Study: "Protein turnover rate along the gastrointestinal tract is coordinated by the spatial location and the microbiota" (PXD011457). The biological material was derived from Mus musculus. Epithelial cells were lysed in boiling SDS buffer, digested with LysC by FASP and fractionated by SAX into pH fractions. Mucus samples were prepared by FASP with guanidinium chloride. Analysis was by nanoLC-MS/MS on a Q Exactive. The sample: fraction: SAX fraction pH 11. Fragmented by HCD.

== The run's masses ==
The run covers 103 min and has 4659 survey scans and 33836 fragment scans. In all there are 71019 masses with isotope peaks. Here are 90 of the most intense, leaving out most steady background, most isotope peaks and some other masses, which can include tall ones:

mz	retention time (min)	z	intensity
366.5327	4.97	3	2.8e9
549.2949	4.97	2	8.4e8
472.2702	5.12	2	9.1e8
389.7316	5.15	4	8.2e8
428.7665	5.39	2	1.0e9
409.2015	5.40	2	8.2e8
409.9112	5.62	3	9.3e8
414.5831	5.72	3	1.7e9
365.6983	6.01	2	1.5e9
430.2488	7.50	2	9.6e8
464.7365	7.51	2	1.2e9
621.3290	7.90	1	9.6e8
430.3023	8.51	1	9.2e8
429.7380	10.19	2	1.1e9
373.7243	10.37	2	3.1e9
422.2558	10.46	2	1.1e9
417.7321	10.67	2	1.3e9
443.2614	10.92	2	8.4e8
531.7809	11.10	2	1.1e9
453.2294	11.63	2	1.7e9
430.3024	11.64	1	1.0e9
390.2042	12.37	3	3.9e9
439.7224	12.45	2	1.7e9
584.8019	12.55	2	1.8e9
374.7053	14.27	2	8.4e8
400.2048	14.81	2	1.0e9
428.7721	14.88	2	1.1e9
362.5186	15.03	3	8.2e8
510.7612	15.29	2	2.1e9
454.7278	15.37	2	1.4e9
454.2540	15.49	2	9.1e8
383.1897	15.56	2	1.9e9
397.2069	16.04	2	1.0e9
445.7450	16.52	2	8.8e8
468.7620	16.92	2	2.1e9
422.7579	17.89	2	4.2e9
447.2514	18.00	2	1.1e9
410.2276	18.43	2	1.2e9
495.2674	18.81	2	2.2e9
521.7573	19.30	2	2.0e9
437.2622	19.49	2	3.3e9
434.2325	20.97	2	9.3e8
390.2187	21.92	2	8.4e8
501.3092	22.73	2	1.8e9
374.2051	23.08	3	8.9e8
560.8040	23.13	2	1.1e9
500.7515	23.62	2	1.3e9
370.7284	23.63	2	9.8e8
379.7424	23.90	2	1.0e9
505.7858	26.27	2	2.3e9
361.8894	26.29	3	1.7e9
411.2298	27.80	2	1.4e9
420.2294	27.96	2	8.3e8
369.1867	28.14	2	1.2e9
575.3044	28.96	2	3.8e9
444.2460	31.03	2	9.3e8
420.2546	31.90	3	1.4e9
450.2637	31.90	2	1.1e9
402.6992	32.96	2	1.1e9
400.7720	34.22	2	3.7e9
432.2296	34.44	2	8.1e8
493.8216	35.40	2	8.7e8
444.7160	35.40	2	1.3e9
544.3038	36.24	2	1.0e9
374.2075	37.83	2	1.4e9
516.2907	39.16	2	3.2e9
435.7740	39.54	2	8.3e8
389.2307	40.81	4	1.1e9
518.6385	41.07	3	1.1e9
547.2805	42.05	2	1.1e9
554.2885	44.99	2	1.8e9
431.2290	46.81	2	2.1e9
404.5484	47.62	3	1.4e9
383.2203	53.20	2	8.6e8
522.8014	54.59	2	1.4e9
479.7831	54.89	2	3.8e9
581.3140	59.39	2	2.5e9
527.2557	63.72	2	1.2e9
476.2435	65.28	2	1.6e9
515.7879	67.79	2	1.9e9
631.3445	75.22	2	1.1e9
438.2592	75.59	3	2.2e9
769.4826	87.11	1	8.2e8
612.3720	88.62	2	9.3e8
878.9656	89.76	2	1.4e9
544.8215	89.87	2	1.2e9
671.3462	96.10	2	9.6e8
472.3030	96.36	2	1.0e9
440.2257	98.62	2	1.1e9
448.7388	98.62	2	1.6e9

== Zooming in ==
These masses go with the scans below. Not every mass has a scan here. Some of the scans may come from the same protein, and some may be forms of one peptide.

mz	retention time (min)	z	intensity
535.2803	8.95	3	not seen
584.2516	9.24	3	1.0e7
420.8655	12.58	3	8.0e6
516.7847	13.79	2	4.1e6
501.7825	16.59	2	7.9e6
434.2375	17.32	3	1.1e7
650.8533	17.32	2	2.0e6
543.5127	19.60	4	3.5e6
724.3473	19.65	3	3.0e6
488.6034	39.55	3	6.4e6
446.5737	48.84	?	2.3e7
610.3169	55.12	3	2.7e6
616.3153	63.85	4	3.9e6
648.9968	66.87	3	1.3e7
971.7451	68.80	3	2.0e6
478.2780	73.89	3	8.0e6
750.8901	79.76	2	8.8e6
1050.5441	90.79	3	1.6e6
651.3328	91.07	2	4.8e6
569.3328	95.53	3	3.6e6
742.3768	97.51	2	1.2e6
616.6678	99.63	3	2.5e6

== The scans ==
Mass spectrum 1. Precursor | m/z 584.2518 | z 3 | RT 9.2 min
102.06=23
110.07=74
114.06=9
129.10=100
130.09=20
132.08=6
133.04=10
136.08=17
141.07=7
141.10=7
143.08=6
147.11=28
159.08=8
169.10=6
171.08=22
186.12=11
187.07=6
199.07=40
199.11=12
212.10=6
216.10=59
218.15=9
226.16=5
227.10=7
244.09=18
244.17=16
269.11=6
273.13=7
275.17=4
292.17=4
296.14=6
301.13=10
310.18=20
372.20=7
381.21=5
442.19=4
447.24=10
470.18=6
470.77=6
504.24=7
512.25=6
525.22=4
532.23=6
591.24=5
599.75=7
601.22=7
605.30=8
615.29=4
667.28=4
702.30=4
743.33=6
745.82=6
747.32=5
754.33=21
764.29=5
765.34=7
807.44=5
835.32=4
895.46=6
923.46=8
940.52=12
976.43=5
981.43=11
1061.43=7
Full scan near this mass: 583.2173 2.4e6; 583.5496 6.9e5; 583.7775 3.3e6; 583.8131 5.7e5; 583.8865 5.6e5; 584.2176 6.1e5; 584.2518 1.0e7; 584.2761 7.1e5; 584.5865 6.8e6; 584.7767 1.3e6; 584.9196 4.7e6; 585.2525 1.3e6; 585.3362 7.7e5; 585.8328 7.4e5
Peptide call: (cam)-GESQRC(cam)PNC(cam)GTHYK - 70%
Interpreted peaks:
  147.11 y1
  310.18 y2
  447.24 y3
  605.30 y5
  765.34 y6
  976.43 y8
  754.33 y12(2+)
  244.09 b2
  615.29 b5
  129.10 y1-H2O
  130.09 y1-NH3
  292.17 y2-H2O
  747.32 y6-H2O
  702.30 y11-NH3(2+)
  745.82 y12-NH3(2+)
  216.10 a2
  296.14 int. GTH
  372.20 int. SQR
  532.23 int. SQRC(cam)
  102.06 Imm-E
  110.07 Imm-H
  133.04 Imm-C(cam)
  136.08 Imm-Y

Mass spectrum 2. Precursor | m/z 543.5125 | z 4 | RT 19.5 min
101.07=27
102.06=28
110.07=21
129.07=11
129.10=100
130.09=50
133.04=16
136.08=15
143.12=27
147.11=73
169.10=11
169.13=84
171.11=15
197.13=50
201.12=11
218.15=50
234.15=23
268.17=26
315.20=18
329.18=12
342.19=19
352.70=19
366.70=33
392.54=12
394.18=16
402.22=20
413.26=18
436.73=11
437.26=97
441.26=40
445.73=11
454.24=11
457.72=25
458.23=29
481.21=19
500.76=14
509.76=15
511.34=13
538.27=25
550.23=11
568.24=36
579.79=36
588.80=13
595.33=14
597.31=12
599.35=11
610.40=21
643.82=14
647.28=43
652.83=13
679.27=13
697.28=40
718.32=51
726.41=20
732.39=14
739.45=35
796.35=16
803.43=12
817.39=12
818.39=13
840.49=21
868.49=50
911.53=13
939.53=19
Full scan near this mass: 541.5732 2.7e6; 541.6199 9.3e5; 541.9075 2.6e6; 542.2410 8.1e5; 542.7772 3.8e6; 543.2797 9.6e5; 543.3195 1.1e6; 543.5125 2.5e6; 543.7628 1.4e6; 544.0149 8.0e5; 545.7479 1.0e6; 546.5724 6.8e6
Peptide call: RGQVPGHASQGTQAVESSC(cam)SK - 99%
Interpreted peaks:
  147.11 y1
  234.15 y2
  394.18 y3
  481.21 y4
  568.24 y5
  697.28 y6
  796.35 y7
  342.19 b3
  441.26 b4
  595.33 b6
  732.39 b7
  366.70 b7(2+)
  803.43 b8
  402.22 b8(2+)
  445.73 b9(2+)
  509.76 b10(2+)
  538.27 b11(2+)
  588.80 b12(2+)
  652.83 b13(2+)
  129.10 y1-H2O
  130.09 y1-NH3
  550.23 y5-H2O
  679.27 y6-H2O
  436.73 b9-H2O(2+)
  500.76 b10-H2O(2+)
  579.79 b12-H2O(2+)
  643.82 b13-H2O(2+)
  413.26 a4
  101.07 Imm-Q
  102.06 Imm-E
  110.07 Imm-H
  133.04 Imm-C(cam)
Further peaks fit a co-eluting peptide: VAPVAPC(cam)ENK, 2+, precursor 542.78. Ions: b2 171.11, b3 268.17, y5 647.28, y6 718.32, y7 817.39

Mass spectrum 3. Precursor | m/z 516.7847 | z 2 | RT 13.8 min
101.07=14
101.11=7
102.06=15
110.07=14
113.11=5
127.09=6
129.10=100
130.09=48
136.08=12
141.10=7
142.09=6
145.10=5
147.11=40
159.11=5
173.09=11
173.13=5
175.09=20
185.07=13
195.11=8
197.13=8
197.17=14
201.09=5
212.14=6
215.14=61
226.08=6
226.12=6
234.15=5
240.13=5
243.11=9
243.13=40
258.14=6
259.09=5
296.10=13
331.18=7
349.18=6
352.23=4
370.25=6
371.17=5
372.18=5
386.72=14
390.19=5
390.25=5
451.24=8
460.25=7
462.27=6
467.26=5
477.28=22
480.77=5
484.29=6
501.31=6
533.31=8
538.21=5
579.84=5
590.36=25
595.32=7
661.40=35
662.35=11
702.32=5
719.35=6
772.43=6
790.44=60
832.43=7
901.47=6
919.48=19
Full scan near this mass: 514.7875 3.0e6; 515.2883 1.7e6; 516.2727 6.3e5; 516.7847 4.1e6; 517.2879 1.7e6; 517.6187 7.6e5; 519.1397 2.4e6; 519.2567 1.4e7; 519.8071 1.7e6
Peptide call: LEEALSRSK - 90%
Interpreted peaks:
  147.11 y1
  234.15 y2
  390.25 y3
  477.28 y4
  590.36 y5
  661.40 y6
  790.44 y7
  919.48 y8
  460.25 y8(2+)
  243.13 b2
  372.18 b3
  129.10 y1-H2O
  130.09 y1-NH3
  772.43 y7-H2O
  386.72 y7-H2O(2+)
  901.47 y8-H2O
  451.24 y8-H2O(2+)
  215.14 a2
  173.09 int. EA-CO
  201.09 int. EA
  259.09 int. EE
  101.11 Imm-K
  102.06 Imm-E

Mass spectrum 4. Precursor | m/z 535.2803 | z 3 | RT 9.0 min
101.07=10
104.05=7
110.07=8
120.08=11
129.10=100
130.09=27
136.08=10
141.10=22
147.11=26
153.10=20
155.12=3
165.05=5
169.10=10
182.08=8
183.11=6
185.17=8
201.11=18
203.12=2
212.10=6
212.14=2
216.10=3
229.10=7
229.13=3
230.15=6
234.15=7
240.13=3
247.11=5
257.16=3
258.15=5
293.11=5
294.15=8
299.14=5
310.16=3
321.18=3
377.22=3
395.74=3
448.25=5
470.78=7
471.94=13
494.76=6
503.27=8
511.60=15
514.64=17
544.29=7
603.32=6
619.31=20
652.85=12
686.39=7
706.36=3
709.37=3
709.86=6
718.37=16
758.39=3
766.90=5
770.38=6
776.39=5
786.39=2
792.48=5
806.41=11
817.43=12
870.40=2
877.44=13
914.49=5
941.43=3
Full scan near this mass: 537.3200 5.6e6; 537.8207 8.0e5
Peptide call: APMVNRSTKPNSSSK - 99%
Interpreted peaks:
  147.11 y1
  234.15 y2
  321.18 y3
  619.31 y6
  310.16 y6(2+)
  603.32 y11(2+)
  652.85 y12(2+)
  718.37 y13(2+)
  766.90 y14(2+)
  511.60 y14(3+)
  169.10 b2
  129.10 y1-H2O
  130.09 y1-NH3
  709.37 y13-H2O(2+)
  709.86 y13-NH3(2+)
  758.39 y14-NH3(2+)
  141.10 a2
  299.14 int. PNS
  104.05 Imm-M

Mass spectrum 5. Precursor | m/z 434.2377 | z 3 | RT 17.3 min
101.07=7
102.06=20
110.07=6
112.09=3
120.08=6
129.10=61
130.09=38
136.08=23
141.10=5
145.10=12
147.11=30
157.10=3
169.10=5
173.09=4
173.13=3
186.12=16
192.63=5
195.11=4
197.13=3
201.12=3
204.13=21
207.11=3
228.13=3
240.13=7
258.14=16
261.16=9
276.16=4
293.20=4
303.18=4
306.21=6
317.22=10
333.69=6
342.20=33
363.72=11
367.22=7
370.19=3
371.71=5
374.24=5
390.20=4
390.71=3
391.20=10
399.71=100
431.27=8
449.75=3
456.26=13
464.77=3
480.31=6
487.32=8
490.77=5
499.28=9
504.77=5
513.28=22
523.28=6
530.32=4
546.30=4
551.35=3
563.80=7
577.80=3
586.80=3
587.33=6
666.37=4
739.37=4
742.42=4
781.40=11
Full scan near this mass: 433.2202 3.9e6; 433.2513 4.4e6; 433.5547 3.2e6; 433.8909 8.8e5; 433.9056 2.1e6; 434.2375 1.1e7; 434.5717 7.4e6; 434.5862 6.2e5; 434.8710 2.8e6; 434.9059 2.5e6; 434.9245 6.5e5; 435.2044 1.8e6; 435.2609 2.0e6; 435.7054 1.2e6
Peptide call: RARLADDLNEK - 99%
Interpreted peaks:
  147.11 y1
  276.16 y2
  390.20 y3
  192.63 b3(2+)
  342.20 b6(2+)
  399.71 b7(2+)
  456.26 b8(2+)
  513.28 b9(2+)
  577.80 b10(2+)
  129.10 y1-H2O
  130.09 y1-NH3
  258.14 y2-H2O
  563.80 y10-H2O(2+)
  367.22 b3-NH3
  480.31 b4-NH3
  666.37 b6-NH3
  333.69 b6-NH3(2+)
  781.40 b7-NH3
  390.71 b7-H2O(2+)
  391.20 b7-NH3(2+)
  504.77 b9-NH3(2+)
  228.13 int. LN
  102.06 Imm-E
  112.09 Imm-R-NH3

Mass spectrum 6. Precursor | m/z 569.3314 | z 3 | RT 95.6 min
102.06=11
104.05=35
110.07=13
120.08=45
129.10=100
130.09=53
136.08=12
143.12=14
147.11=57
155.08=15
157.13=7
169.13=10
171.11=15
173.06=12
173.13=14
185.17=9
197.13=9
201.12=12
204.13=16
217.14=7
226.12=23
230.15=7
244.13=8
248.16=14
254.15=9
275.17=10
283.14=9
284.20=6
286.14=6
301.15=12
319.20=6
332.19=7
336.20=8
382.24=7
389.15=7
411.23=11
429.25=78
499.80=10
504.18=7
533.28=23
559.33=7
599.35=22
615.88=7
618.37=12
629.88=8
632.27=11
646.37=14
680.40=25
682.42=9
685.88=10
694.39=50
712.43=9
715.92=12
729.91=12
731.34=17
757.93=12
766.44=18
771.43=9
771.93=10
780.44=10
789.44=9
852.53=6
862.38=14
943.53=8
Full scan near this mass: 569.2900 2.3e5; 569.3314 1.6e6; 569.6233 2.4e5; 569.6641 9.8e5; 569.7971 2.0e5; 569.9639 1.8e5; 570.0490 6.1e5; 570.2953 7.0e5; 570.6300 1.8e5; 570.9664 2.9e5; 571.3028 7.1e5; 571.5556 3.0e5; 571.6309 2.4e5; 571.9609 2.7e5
Peptide call: RVYNIPVRFIEATK - 99%
Interpreted peaks:
  147.11 y1
  248.16 y2
  319.20 y3
  533.28 b4
  646.37 b5
  499.80 b8(2+)
  629.88 b10(2+)
  694.39 b11(2+)
  729.91 b12(2+)
  780.44 b13(2+)
  129.10 y1-H2O
  130.09 y1-NH3
  230.15 y2-H2O
  766.44 y13-H2O(2+)
  120.08 b2-NH3(2+)
  685.88 b11-NH3(2+)
  771.43 b13-H2O(2+)
  618.37 a5
  102.06 Imm-E
  136.08 Imm-Y
  771.93 b13-H2O(2+) isotope
Further peaks fit a co-eluting peptide: KDC(cam)EVVMMIGLPGAGK, 3+, precursor 568.95. Ions: y2 204.13, b2 244.13, y3 275.17, y4 332.19, y5 429.25, y7 599.35, b5 632.27, y8 712.43, b6 731.34, b7 862.38

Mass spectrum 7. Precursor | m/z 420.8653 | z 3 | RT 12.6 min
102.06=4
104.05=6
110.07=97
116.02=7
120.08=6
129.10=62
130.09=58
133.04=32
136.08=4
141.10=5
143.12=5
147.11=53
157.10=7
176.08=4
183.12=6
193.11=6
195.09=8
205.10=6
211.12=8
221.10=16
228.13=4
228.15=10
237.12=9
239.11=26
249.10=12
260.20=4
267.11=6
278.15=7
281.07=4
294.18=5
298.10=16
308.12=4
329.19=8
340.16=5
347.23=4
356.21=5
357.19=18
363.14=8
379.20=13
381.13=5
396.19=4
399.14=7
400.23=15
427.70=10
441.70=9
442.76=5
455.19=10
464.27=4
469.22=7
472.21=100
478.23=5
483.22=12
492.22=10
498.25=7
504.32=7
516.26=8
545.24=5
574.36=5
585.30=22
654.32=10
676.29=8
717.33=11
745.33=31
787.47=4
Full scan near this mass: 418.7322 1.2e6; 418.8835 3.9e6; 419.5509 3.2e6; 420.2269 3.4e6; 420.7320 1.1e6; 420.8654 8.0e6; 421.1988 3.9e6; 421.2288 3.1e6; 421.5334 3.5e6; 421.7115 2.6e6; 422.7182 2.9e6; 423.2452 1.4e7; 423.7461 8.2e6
Peptide call: RAEDLC(cam)HTMK - 99%
Interpreted peaks:
  147.11 y1
  278.15 y2
  379.20 y3
  516.26 y4
  676.29 y5
  228.15 b2
  357.19 b3
  472.21 b4
  585.30 b5
  745.33 b6
  441.70 b7(2+)
  492.22 b8(2+)
  129.10 y1-H2O
  130.09 y1-NH3
  498.25 y4-H2O
  211.12 b2-NH3
  340.16 b3-NH3
  455.19 b4-NH3
  483.22 b8-H2O(2+)
  329.19 a3
  717.33 a6
  221.10 int. HT-H2O
  239.11 int. HT
  298.10 int. C(cam)H
  381.13 int. C(cam)HT-H2O
  399.14 int. C(cam)HT
  102.06 Imm-E
  104.05 Imm-M
  110.07 Imm-H
  133.04 Imm-C(cam)

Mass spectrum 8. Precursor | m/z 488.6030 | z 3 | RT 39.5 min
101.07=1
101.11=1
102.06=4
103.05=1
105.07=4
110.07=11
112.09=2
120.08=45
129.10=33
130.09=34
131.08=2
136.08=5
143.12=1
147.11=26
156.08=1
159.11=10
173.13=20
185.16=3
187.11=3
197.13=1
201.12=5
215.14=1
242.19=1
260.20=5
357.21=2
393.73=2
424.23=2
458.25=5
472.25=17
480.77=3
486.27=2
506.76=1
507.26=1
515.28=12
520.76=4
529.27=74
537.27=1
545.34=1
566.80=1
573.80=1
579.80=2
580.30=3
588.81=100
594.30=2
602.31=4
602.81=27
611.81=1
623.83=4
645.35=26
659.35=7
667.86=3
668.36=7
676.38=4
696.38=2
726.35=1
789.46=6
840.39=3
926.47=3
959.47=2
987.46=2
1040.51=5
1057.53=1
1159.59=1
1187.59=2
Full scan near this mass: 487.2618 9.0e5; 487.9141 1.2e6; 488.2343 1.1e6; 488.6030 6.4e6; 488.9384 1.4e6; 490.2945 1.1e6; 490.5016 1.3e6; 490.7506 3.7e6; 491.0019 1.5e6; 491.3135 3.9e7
Peptide call: SLERARTENFLK - 99%
Interpreted peaks:
  147.11 y1
  260.20 y2
  201.12 b2
  486.27 b4
  357.21 b6(2+)
  472.25 b8(2+)
  1057.53 b9
  529.27 b9(2+)
  602.81 b10(2+)
  659.35 b11(2+)
  129.10 y1-H2O
  130.09 y1-NH3
  242.19 y2-H2O
  480.77 y8-H2O(2+)
  623.83 y10-NH3(2+)
  696.38 b6-NH3
  926.47 b8-NH3
  1040.51 b9-NH3
  520.76 b9-NH3(2+)
  1187.59 b10-NH3
  594.30 b10-NH3(2+)
  173.13 a2
  101.11 Imm-K
  102.06 Imm-E
  112.09 Imm-R-NH3
  120.08 Imm-F

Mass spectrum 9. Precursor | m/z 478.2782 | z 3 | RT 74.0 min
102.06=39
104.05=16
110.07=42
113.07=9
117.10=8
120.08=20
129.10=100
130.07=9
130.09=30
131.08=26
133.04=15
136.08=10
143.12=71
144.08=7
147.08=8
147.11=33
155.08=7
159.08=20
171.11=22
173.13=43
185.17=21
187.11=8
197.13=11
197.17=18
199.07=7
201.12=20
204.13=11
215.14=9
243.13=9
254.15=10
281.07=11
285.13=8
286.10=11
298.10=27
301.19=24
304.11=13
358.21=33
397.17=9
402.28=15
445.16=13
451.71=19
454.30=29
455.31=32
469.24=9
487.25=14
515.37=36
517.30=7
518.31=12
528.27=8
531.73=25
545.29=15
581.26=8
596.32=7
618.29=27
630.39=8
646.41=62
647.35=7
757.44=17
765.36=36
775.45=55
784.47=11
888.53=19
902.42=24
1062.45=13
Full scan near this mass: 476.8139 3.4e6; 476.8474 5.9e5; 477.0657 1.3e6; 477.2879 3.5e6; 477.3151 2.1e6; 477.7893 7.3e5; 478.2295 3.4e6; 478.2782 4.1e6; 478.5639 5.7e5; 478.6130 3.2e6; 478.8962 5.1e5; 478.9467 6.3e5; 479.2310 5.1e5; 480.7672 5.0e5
Peptide call: KISSELEMLRVK - 99%
Interpreted peaks:
  147.11 y1
  402.28 y3
  515.37 y4
  646.41 y5
  775.45 y6
  888.53 y7
  596.32 y10(2+)
  545.29 b5
  129.10 y1-H2O
  130.09 y1-NH3
  757.44 y6-H2O
  528.27 b5-NH3
  517.30 a5
  286.10 int. SSE-H2O
  304.11 int. SSE
  102.06 Imm-E
  104.05 Imm-M

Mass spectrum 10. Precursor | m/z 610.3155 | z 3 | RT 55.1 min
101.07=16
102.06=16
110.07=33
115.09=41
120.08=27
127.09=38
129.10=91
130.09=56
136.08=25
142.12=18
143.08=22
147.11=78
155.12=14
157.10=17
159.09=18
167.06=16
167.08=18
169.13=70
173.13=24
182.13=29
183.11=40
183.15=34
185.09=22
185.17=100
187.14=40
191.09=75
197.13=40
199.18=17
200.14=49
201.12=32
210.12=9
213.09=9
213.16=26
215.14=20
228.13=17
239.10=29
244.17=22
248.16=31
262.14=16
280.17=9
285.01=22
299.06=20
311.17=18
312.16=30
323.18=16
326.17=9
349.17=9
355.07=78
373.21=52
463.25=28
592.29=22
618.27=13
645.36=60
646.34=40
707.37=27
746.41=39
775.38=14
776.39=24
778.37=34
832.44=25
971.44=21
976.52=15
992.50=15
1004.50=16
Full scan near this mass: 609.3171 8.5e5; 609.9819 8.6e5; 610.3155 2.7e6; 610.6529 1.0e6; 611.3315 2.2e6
Peptide call: AASGTKEDPNLVPSISN(deam)K - 90%
Interpreted peaks:
  147.11 y1
  262.14 y2
  349.17 y3
  646.34 y6
  373.21 y7(2+)
  143.08 b2
  971.44 b10
  129.10 y1-H2O
  130.09 y1-NH3
  115.09 a2
  102.06 Imm-E

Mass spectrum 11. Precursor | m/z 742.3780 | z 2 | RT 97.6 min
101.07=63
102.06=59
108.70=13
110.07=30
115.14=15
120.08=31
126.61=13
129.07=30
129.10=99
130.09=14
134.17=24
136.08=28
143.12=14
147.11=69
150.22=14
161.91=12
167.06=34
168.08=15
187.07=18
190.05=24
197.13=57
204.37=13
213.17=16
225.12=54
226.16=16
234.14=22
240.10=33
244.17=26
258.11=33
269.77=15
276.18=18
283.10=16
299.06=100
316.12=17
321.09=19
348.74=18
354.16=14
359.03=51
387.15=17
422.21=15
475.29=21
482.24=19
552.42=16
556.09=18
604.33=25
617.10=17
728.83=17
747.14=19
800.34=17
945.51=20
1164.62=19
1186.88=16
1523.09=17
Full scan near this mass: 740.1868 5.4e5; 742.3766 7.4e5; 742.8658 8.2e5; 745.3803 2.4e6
Peptide call: (pyro)-QLEQGPMIEQLSK - 99%
Interpreted peaks:
  147.11 y1
  234.14 y2
  475.29 y4
  604.33 y5
  945.51 y8
  225.12 b2
  354.16 b3
  129.10 y1-H2O
  130.09 y1-NH3
  197.13 a2
  101.07 Imm-Q
  102.06 Imm-E

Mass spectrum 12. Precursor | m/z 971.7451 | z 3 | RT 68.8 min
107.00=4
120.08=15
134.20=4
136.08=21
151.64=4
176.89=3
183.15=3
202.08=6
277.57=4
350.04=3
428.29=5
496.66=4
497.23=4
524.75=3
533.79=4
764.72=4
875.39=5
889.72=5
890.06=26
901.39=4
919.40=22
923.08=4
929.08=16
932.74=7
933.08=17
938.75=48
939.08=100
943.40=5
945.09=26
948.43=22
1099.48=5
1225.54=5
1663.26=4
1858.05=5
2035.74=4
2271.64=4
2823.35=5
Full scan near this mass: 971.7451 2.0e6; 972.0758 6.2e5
Peptide call: none found

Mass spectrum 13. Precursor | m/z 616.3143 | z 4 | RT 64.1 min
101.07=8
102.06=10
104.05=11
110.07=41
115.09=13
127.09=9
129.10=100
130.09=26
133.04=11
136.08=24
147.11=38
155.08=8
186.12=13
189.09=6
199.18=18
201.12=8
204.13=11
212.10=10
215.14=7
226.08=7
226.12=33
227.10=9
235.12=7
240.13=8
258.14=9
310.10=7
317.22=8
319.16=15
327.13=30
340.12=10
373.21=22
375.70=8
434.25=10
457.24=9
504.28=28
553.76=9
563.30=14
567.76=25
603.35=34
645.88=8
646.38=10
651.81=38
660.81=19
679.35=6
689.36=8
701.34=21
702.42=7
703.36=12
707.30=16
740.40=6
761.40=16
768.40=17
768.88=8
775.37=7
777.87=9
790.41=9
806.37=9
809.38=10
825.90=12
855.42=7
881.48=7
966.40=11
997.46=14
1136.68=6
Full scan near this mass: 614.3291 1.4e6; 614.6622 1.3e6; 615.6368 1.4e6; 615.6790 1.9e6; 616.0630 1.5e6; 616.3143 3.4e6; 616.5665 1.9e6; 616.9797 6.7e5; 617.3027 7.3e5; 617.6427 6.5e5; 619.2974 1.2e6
Peptide call: TTRTFSDSTHVSVPNDIVGKGDK with an M+1 precursor - 90%
Interpreted peaks:
  147.11 y1
  319.16 y3
  504.28 y5
  603.35 y6
  809.38 b7
  997.46 b9
  567.76 b10(2+)
  660.81 b12(2+)
  129.10 y1-H2O
  130.09 y1-NH3
  651.81 b12-H2O(2+)
  701.34 b13-H2O(2+)
  327.13 int. PND
  110.07 Imm-H

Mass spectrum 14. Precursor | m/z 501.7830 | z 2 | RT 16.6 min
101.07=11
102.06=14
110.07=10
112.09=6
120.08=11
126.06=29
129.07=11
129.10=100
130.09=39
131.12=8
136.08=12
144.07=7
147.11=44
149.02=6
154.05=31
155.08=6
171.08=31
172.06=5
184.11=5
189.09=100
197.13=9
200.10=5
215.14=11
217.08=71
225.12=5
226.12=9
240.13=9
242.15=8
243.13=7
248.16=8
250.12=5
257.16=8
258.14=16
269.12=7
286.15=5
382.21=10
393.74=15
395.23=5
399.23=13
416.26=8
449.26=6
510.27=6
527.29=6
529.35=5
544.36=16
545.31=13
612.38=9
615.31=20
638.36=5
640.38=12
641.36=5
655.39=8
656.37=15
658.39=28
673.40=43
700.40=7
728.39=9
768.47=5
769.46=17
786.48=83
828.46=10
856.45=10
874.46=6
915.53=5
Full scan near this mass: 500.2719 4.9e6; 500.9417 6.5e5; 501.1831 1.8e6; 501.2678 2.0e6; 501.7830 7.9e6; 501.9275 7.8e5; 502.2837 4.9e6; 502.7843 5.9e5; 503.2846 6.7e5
Peptide call: SEIERLQK - 99%
Interpreted peaks:
  147.11 y1
  544.36 y4
  673.40 y5
  786.48 y6
  393.74 y6(2+)
  915.53 y7
  217.08 b2
  615.31 b5
  728.39 b6
  856.45 b7
  129.10 y1-H2O
  130.09 y1-NH3
  257.16 y2-H2O
  258.14 y2-NH3
  655.39 y5-H2O
  656.37 y5-NH3
  768.47 y6-H2O
  769.46 y6-NH3
  449.26 y7-H2O(2+)
  189.09 a2
  700.40 a6
  828.46 a7
  215.14 int. EI-CO
  225.12 int. EI-H2O
  242.15 int. LQ
  243.13 int. EI
  286.15 int. ER
  399.23 int. IER
  527.29 int. ERLQ
  101.07 Imm-Q
  102.06 Imm-E
  112.09 Imm-R-NH3

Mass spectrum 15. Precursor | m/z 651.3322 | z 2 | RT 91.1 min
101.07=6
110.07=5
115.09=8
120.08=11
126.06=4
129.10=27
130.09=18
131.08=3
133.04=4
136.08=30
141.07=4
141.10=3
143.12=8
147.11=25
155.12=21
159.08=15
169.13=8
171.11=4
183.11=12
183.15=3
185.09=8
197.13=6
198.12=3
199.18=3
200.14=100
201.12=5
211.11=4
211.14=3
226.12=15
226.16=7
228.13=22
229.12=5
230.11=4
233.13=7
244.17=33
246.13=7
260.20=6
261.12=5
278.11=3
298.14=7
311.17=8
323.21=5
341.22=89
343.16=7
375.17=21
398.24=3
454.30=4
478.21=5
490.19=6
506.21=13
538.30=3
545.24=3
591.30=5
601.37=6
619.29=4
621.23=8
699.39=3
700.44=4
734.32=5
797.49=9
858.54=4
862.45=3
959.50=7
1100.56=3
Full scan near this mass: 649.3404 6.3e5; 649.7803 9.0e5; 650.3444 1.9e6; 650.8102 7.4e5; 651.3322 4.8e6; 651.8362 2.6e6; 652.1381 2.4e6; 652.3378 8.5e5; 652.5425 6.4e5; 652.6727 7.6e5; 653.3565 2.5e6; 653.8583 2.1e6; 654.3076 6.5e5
Peptide call: (cam)-GLDPYNMLPPK - 70%
Interpreted peaks:
  147.11 y1
  244.17 y2
  341.22 y3
  454.30 y4
  699.39 y6
  862.45 y7
  959.50 y8
  228.13 b2
  343.16 b3
  129.10 y1-H2O
  130.09 y1-NH3
  226.16 y2-H2O
  323.21 y3-H2O
  200.14 a2
  183.15 int. LP-CO
  201.12 int. LD-CO
  211.14 int. LP
  229.12 int. LD
  233.13 int. PY-CO
  261.12 int. PY
  278.11 int. YN
  375.17 int. PYN
  490.19 int. DPYN
  506.21 int. PYNM
  619.29 int. PYNML
  136.08 Imm-Y

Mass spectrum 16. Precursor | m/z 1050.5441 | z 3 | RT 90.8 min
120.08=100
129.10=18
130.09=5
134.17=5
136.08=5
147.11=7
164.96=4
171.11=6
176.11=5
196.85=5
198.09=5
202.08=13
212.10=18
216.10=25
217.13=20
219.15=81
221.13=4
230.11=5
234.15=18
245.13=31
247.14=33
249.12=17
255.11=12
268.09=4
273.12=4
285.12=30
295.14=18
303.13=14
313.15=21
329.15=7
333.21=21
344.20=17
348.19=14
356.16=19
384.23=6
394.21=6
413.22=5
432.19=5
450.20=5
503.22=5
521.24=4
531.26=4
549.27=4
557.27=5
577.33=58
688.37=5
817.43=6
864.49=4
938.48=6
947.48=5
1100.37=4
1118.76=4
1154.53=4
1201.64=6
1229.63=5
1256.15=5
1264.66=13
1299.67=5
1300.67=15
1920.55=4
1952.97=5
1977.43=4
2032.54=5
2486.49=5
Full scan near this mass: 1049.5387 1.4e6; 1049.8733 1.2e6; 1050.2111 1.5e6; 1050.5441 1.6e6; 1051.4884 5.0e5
Peptide call: VFTNSAPNTVLQYQRQPGPTNQQPFVSK with an M+3 precursor - 55%; alternatively VFTNSAPNTVLQYQRQ(deam)PGPTNQQPFVSK with an M+2 precursor - 10%; alternatively VFTNSAPNTVLQYQ(deam)RQPGPTNQQPFVSK with an M+2 precursor - 10%; alternatively VFTNSAPN(deam)TVLQYQRQPGPTNQQPFVSK with an M+2 precursor - 5%
The extra dalton could be deamidation or an isotope peak.
Interpreted peaks (first sequence):
  147.11 y1
  234.15 y2
  333.21 y3
  577.33 y5
  1299.67 y12
  247.14 b2
  348.19 b3
  549.27 b5
  129.10 y1-H2O
  130.09 y1-NH3
  688.37 y6-NH3
  344.20 y6-H2O(2+)
  531.26 b5-H2O
  219.15 a2
  198.09 int. TN-H2O
  202.08 int. NS
  212.10 int. PN
  216.10 int. TN
  217.13 int. PF-CO
  221.13 int. FT-CO
  245.13 int. PF
  249.12 int. FT
  255.11 int. NSA-H2O
  273.12 int. NSA
  285.12 int. TNS-H2O
  295.14 int. PNT-H2O
  303.13 int. TNS
  313.15 int. PNT
  450.20 int. FTNS
  120.08 Imm-F
  136.08 Imm-Y
  1300.67 y12 isotope

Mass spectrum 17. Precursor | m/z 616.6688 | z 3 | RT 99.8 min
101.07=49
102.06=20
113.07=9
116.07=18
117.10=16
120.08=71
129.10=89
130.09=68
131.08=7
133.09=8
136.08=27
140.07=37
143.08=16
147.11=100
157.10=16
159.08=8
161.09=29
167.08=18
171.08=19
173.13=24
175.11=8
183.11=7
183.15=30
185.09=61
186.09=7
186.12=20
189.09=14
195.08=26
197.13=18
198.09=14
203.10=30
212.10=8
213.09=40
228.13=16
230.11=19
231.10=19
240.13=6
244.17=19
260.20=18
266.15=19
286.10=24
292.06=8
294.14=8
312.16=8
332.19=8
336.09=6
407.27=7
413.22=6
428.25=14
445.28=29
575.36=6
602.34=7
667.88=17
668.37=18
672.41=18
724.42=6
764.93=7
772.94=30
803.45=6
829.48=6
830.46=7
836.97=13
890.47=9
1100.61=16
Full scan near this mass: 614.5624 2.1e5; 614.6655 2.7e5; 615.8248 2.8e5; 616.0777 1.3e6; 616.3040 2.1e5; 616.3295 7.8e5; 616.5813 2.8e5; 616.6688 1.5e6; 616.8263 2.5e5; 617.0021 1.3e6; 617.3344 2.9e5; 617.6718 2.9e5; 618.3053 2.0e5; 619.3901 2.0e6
Peptide call: TSDPIAVRFLTSDLGQK - 99%
Interpreted peaks:
  147.11 y1
  332.19 y3
  445.28 y4
  667.88 y12(2+)
  724.42 y13(2+)
  772.94 y14(2+)
  830.46 y15(2+)
  189.09 b2
  1100.61 b10
  129.10 y1-H2O
  130.09 y1-NH3
  428.25 y4-NH3
  171.08 b2-H2O
  286.10 b3-H2O
  161.09 a2
  101.07 Imm-Q
  120.08 Imm-F
  668.37 y12(2+) isotope
Further peaks fit a co-eluting peptide: ETVQTTEDQILKRDMPPAFIK, 4+, precursor 615.83. Ions: b2 231.10, y2 260.20, y3 407.27, y5 575.36, y6 672.41, y7 803.45

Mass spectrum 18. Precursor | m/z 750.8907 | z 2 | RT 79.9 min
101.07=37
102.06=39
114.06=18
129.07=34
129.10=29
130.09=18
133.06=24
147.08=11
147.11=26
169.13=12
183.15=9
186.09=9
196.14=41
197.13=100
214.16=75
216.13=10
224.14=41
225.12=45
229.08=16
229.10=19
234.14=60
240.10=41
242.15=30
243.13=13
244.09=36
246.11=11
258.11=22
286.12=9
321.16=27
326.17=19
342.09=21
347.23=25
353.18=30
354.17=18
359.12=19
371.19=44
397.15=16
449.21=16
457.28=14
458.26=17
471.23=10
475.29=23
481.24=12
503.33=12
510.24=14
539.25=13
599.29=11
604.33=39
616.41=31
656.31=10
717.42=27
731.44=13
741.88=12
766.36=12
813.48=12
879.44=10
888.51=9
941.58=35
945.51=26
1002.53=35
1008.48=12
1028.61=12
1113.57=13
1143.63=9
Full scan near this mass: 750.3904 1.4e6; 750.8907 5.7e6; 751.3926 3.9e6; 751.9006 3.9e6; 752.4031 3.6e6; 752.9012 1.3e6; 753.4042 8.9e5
Relative to scan 11, this peptide measures about 17.03 Da heavier. Shared peaks include that scan's y1, y2, y4, y5 and y8. Shifted by that mass: that scan's b2 to 242.15, b3 to 371.19.
Peptide call: QLEQGPMIEQLSK - 99%
Interpreted peaks:
  147.11 y1
  234.14 y2
  347.23 y3
  475.29 y4
  604.33 y5
  717.42 y6
  945.51 y8
  1002.53 y9
  242.15 b2
  371.19 b3
  129.10 y1-H2O
  130.09 y1-NH3
  216.13 y2-H2O
  457.28 y4-H2O
  458.26 y4-NH3
  1113.57 y10-NH3
  224.14 b2-H2O
  225.12 b2-NH3
  353.18 b3-H2O
  354.17 b3-NH3
  481.24 b4-H2O
  539.25 b5-NH3
  766.36 b7-H2O
  879.44 b8-H2O
  1008.48 b9-H2O
  101.07 a1
  214.16 a2
  741.88 p-H2O(2+)
  186.09 int. QG
  229.10 int. PM
  240.10 int. EQ-H2O
  243.13 int. LE
  258.11 int. EQ
  286.12 int. GPM
  471.23 int. PMIE
  599.29 int. PMIEQ
  102.06 Imm-E

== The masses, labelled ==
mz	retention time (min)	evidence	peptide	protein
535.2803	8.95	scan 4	APMVNRSTKPNSSSK	Blnk
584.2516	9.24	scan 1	(cam)-GESQRC(cam)PNC(cam)GTHYK (uncertain)	Cox5b, if the peptide is right
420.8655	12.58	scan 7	RAEDLC(cam)HTMK	Luzp1
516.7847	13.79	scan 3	LEEALSRSK	Luzp1
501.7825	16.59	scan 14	SEIERLQK	Luzp1
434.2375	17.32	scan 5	RARLADDLNEK	Mrtfb (or a close relative)
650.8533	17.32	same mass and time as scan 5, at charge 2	RARLADDLNEK	Mrtfb (or a close relative)
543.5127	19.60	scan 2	RGQVPGHASQGTQAVESSC(cam)SK	Luzp1
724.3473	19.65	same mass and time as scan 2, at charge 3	RGQVPGHASQGTQAVESSC(cam)SK	Luzp1
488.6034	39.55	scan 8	SLERARTENFLK	Mrtfb
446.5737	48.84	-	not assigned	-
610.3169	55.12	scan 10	AASGTKEDPNLVPSISN(deam)K	Cox5b
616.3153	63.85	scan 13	TTRTFSDSTHVSVPNDIVGKGDK with an M+1 precursor	Luzp1
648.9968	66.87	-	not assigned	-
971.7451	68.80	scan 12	not assigned	-
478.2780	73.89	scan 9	KISSELEMLRVK	Luzp1
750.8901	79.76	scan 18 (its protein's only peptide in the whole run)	QLEQGPMIEQLSK	Mrpl42 (rests on one peptide)
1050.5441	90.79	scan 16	VFTNSAPNTVLQYQRQPGPTNQQPFVSK with an M+3 precursor (uncertain)	Mrtfb
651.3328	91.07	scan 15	(cam)-GLDPYNMLPPK (uncertain)	Cox5b, if the peptide is right
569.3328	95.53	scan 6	RVYNIPVRFIEATK	Blnk
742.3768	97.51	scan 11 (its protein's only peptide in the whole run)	(pyro)-QLEQGPMIEQLSK	Mrpl42 (rests on one peptide)
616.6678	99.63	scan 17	TSDPIAVRFLTSDLGQK	Utp20

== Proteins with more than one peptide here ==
- Scans 2, 3, 7, 9, 13 and 14: 6 peptides of Leucine zipper protein 1 (Luzp1, Q8R4U7). These scans cover residues 84-93, 108-115, 123-131, 150-161, 508-530 and 543-563 of its 1068 residues.
- Scans 4 and 6: 2 peptides of B-cell linker protein (Blnk, Q9QUN3). These scans cover residues 203-217 and 393-406 of its 457 residues.
- Scans 5, 8 and 16: 3 peptides of Myocardin-related transcription factor B (Mrtfb, P59759). These scans cover residues 76-87, 123-133 and 784-811 of its 1080 residues. 1 of the peptides could also come from a close relative.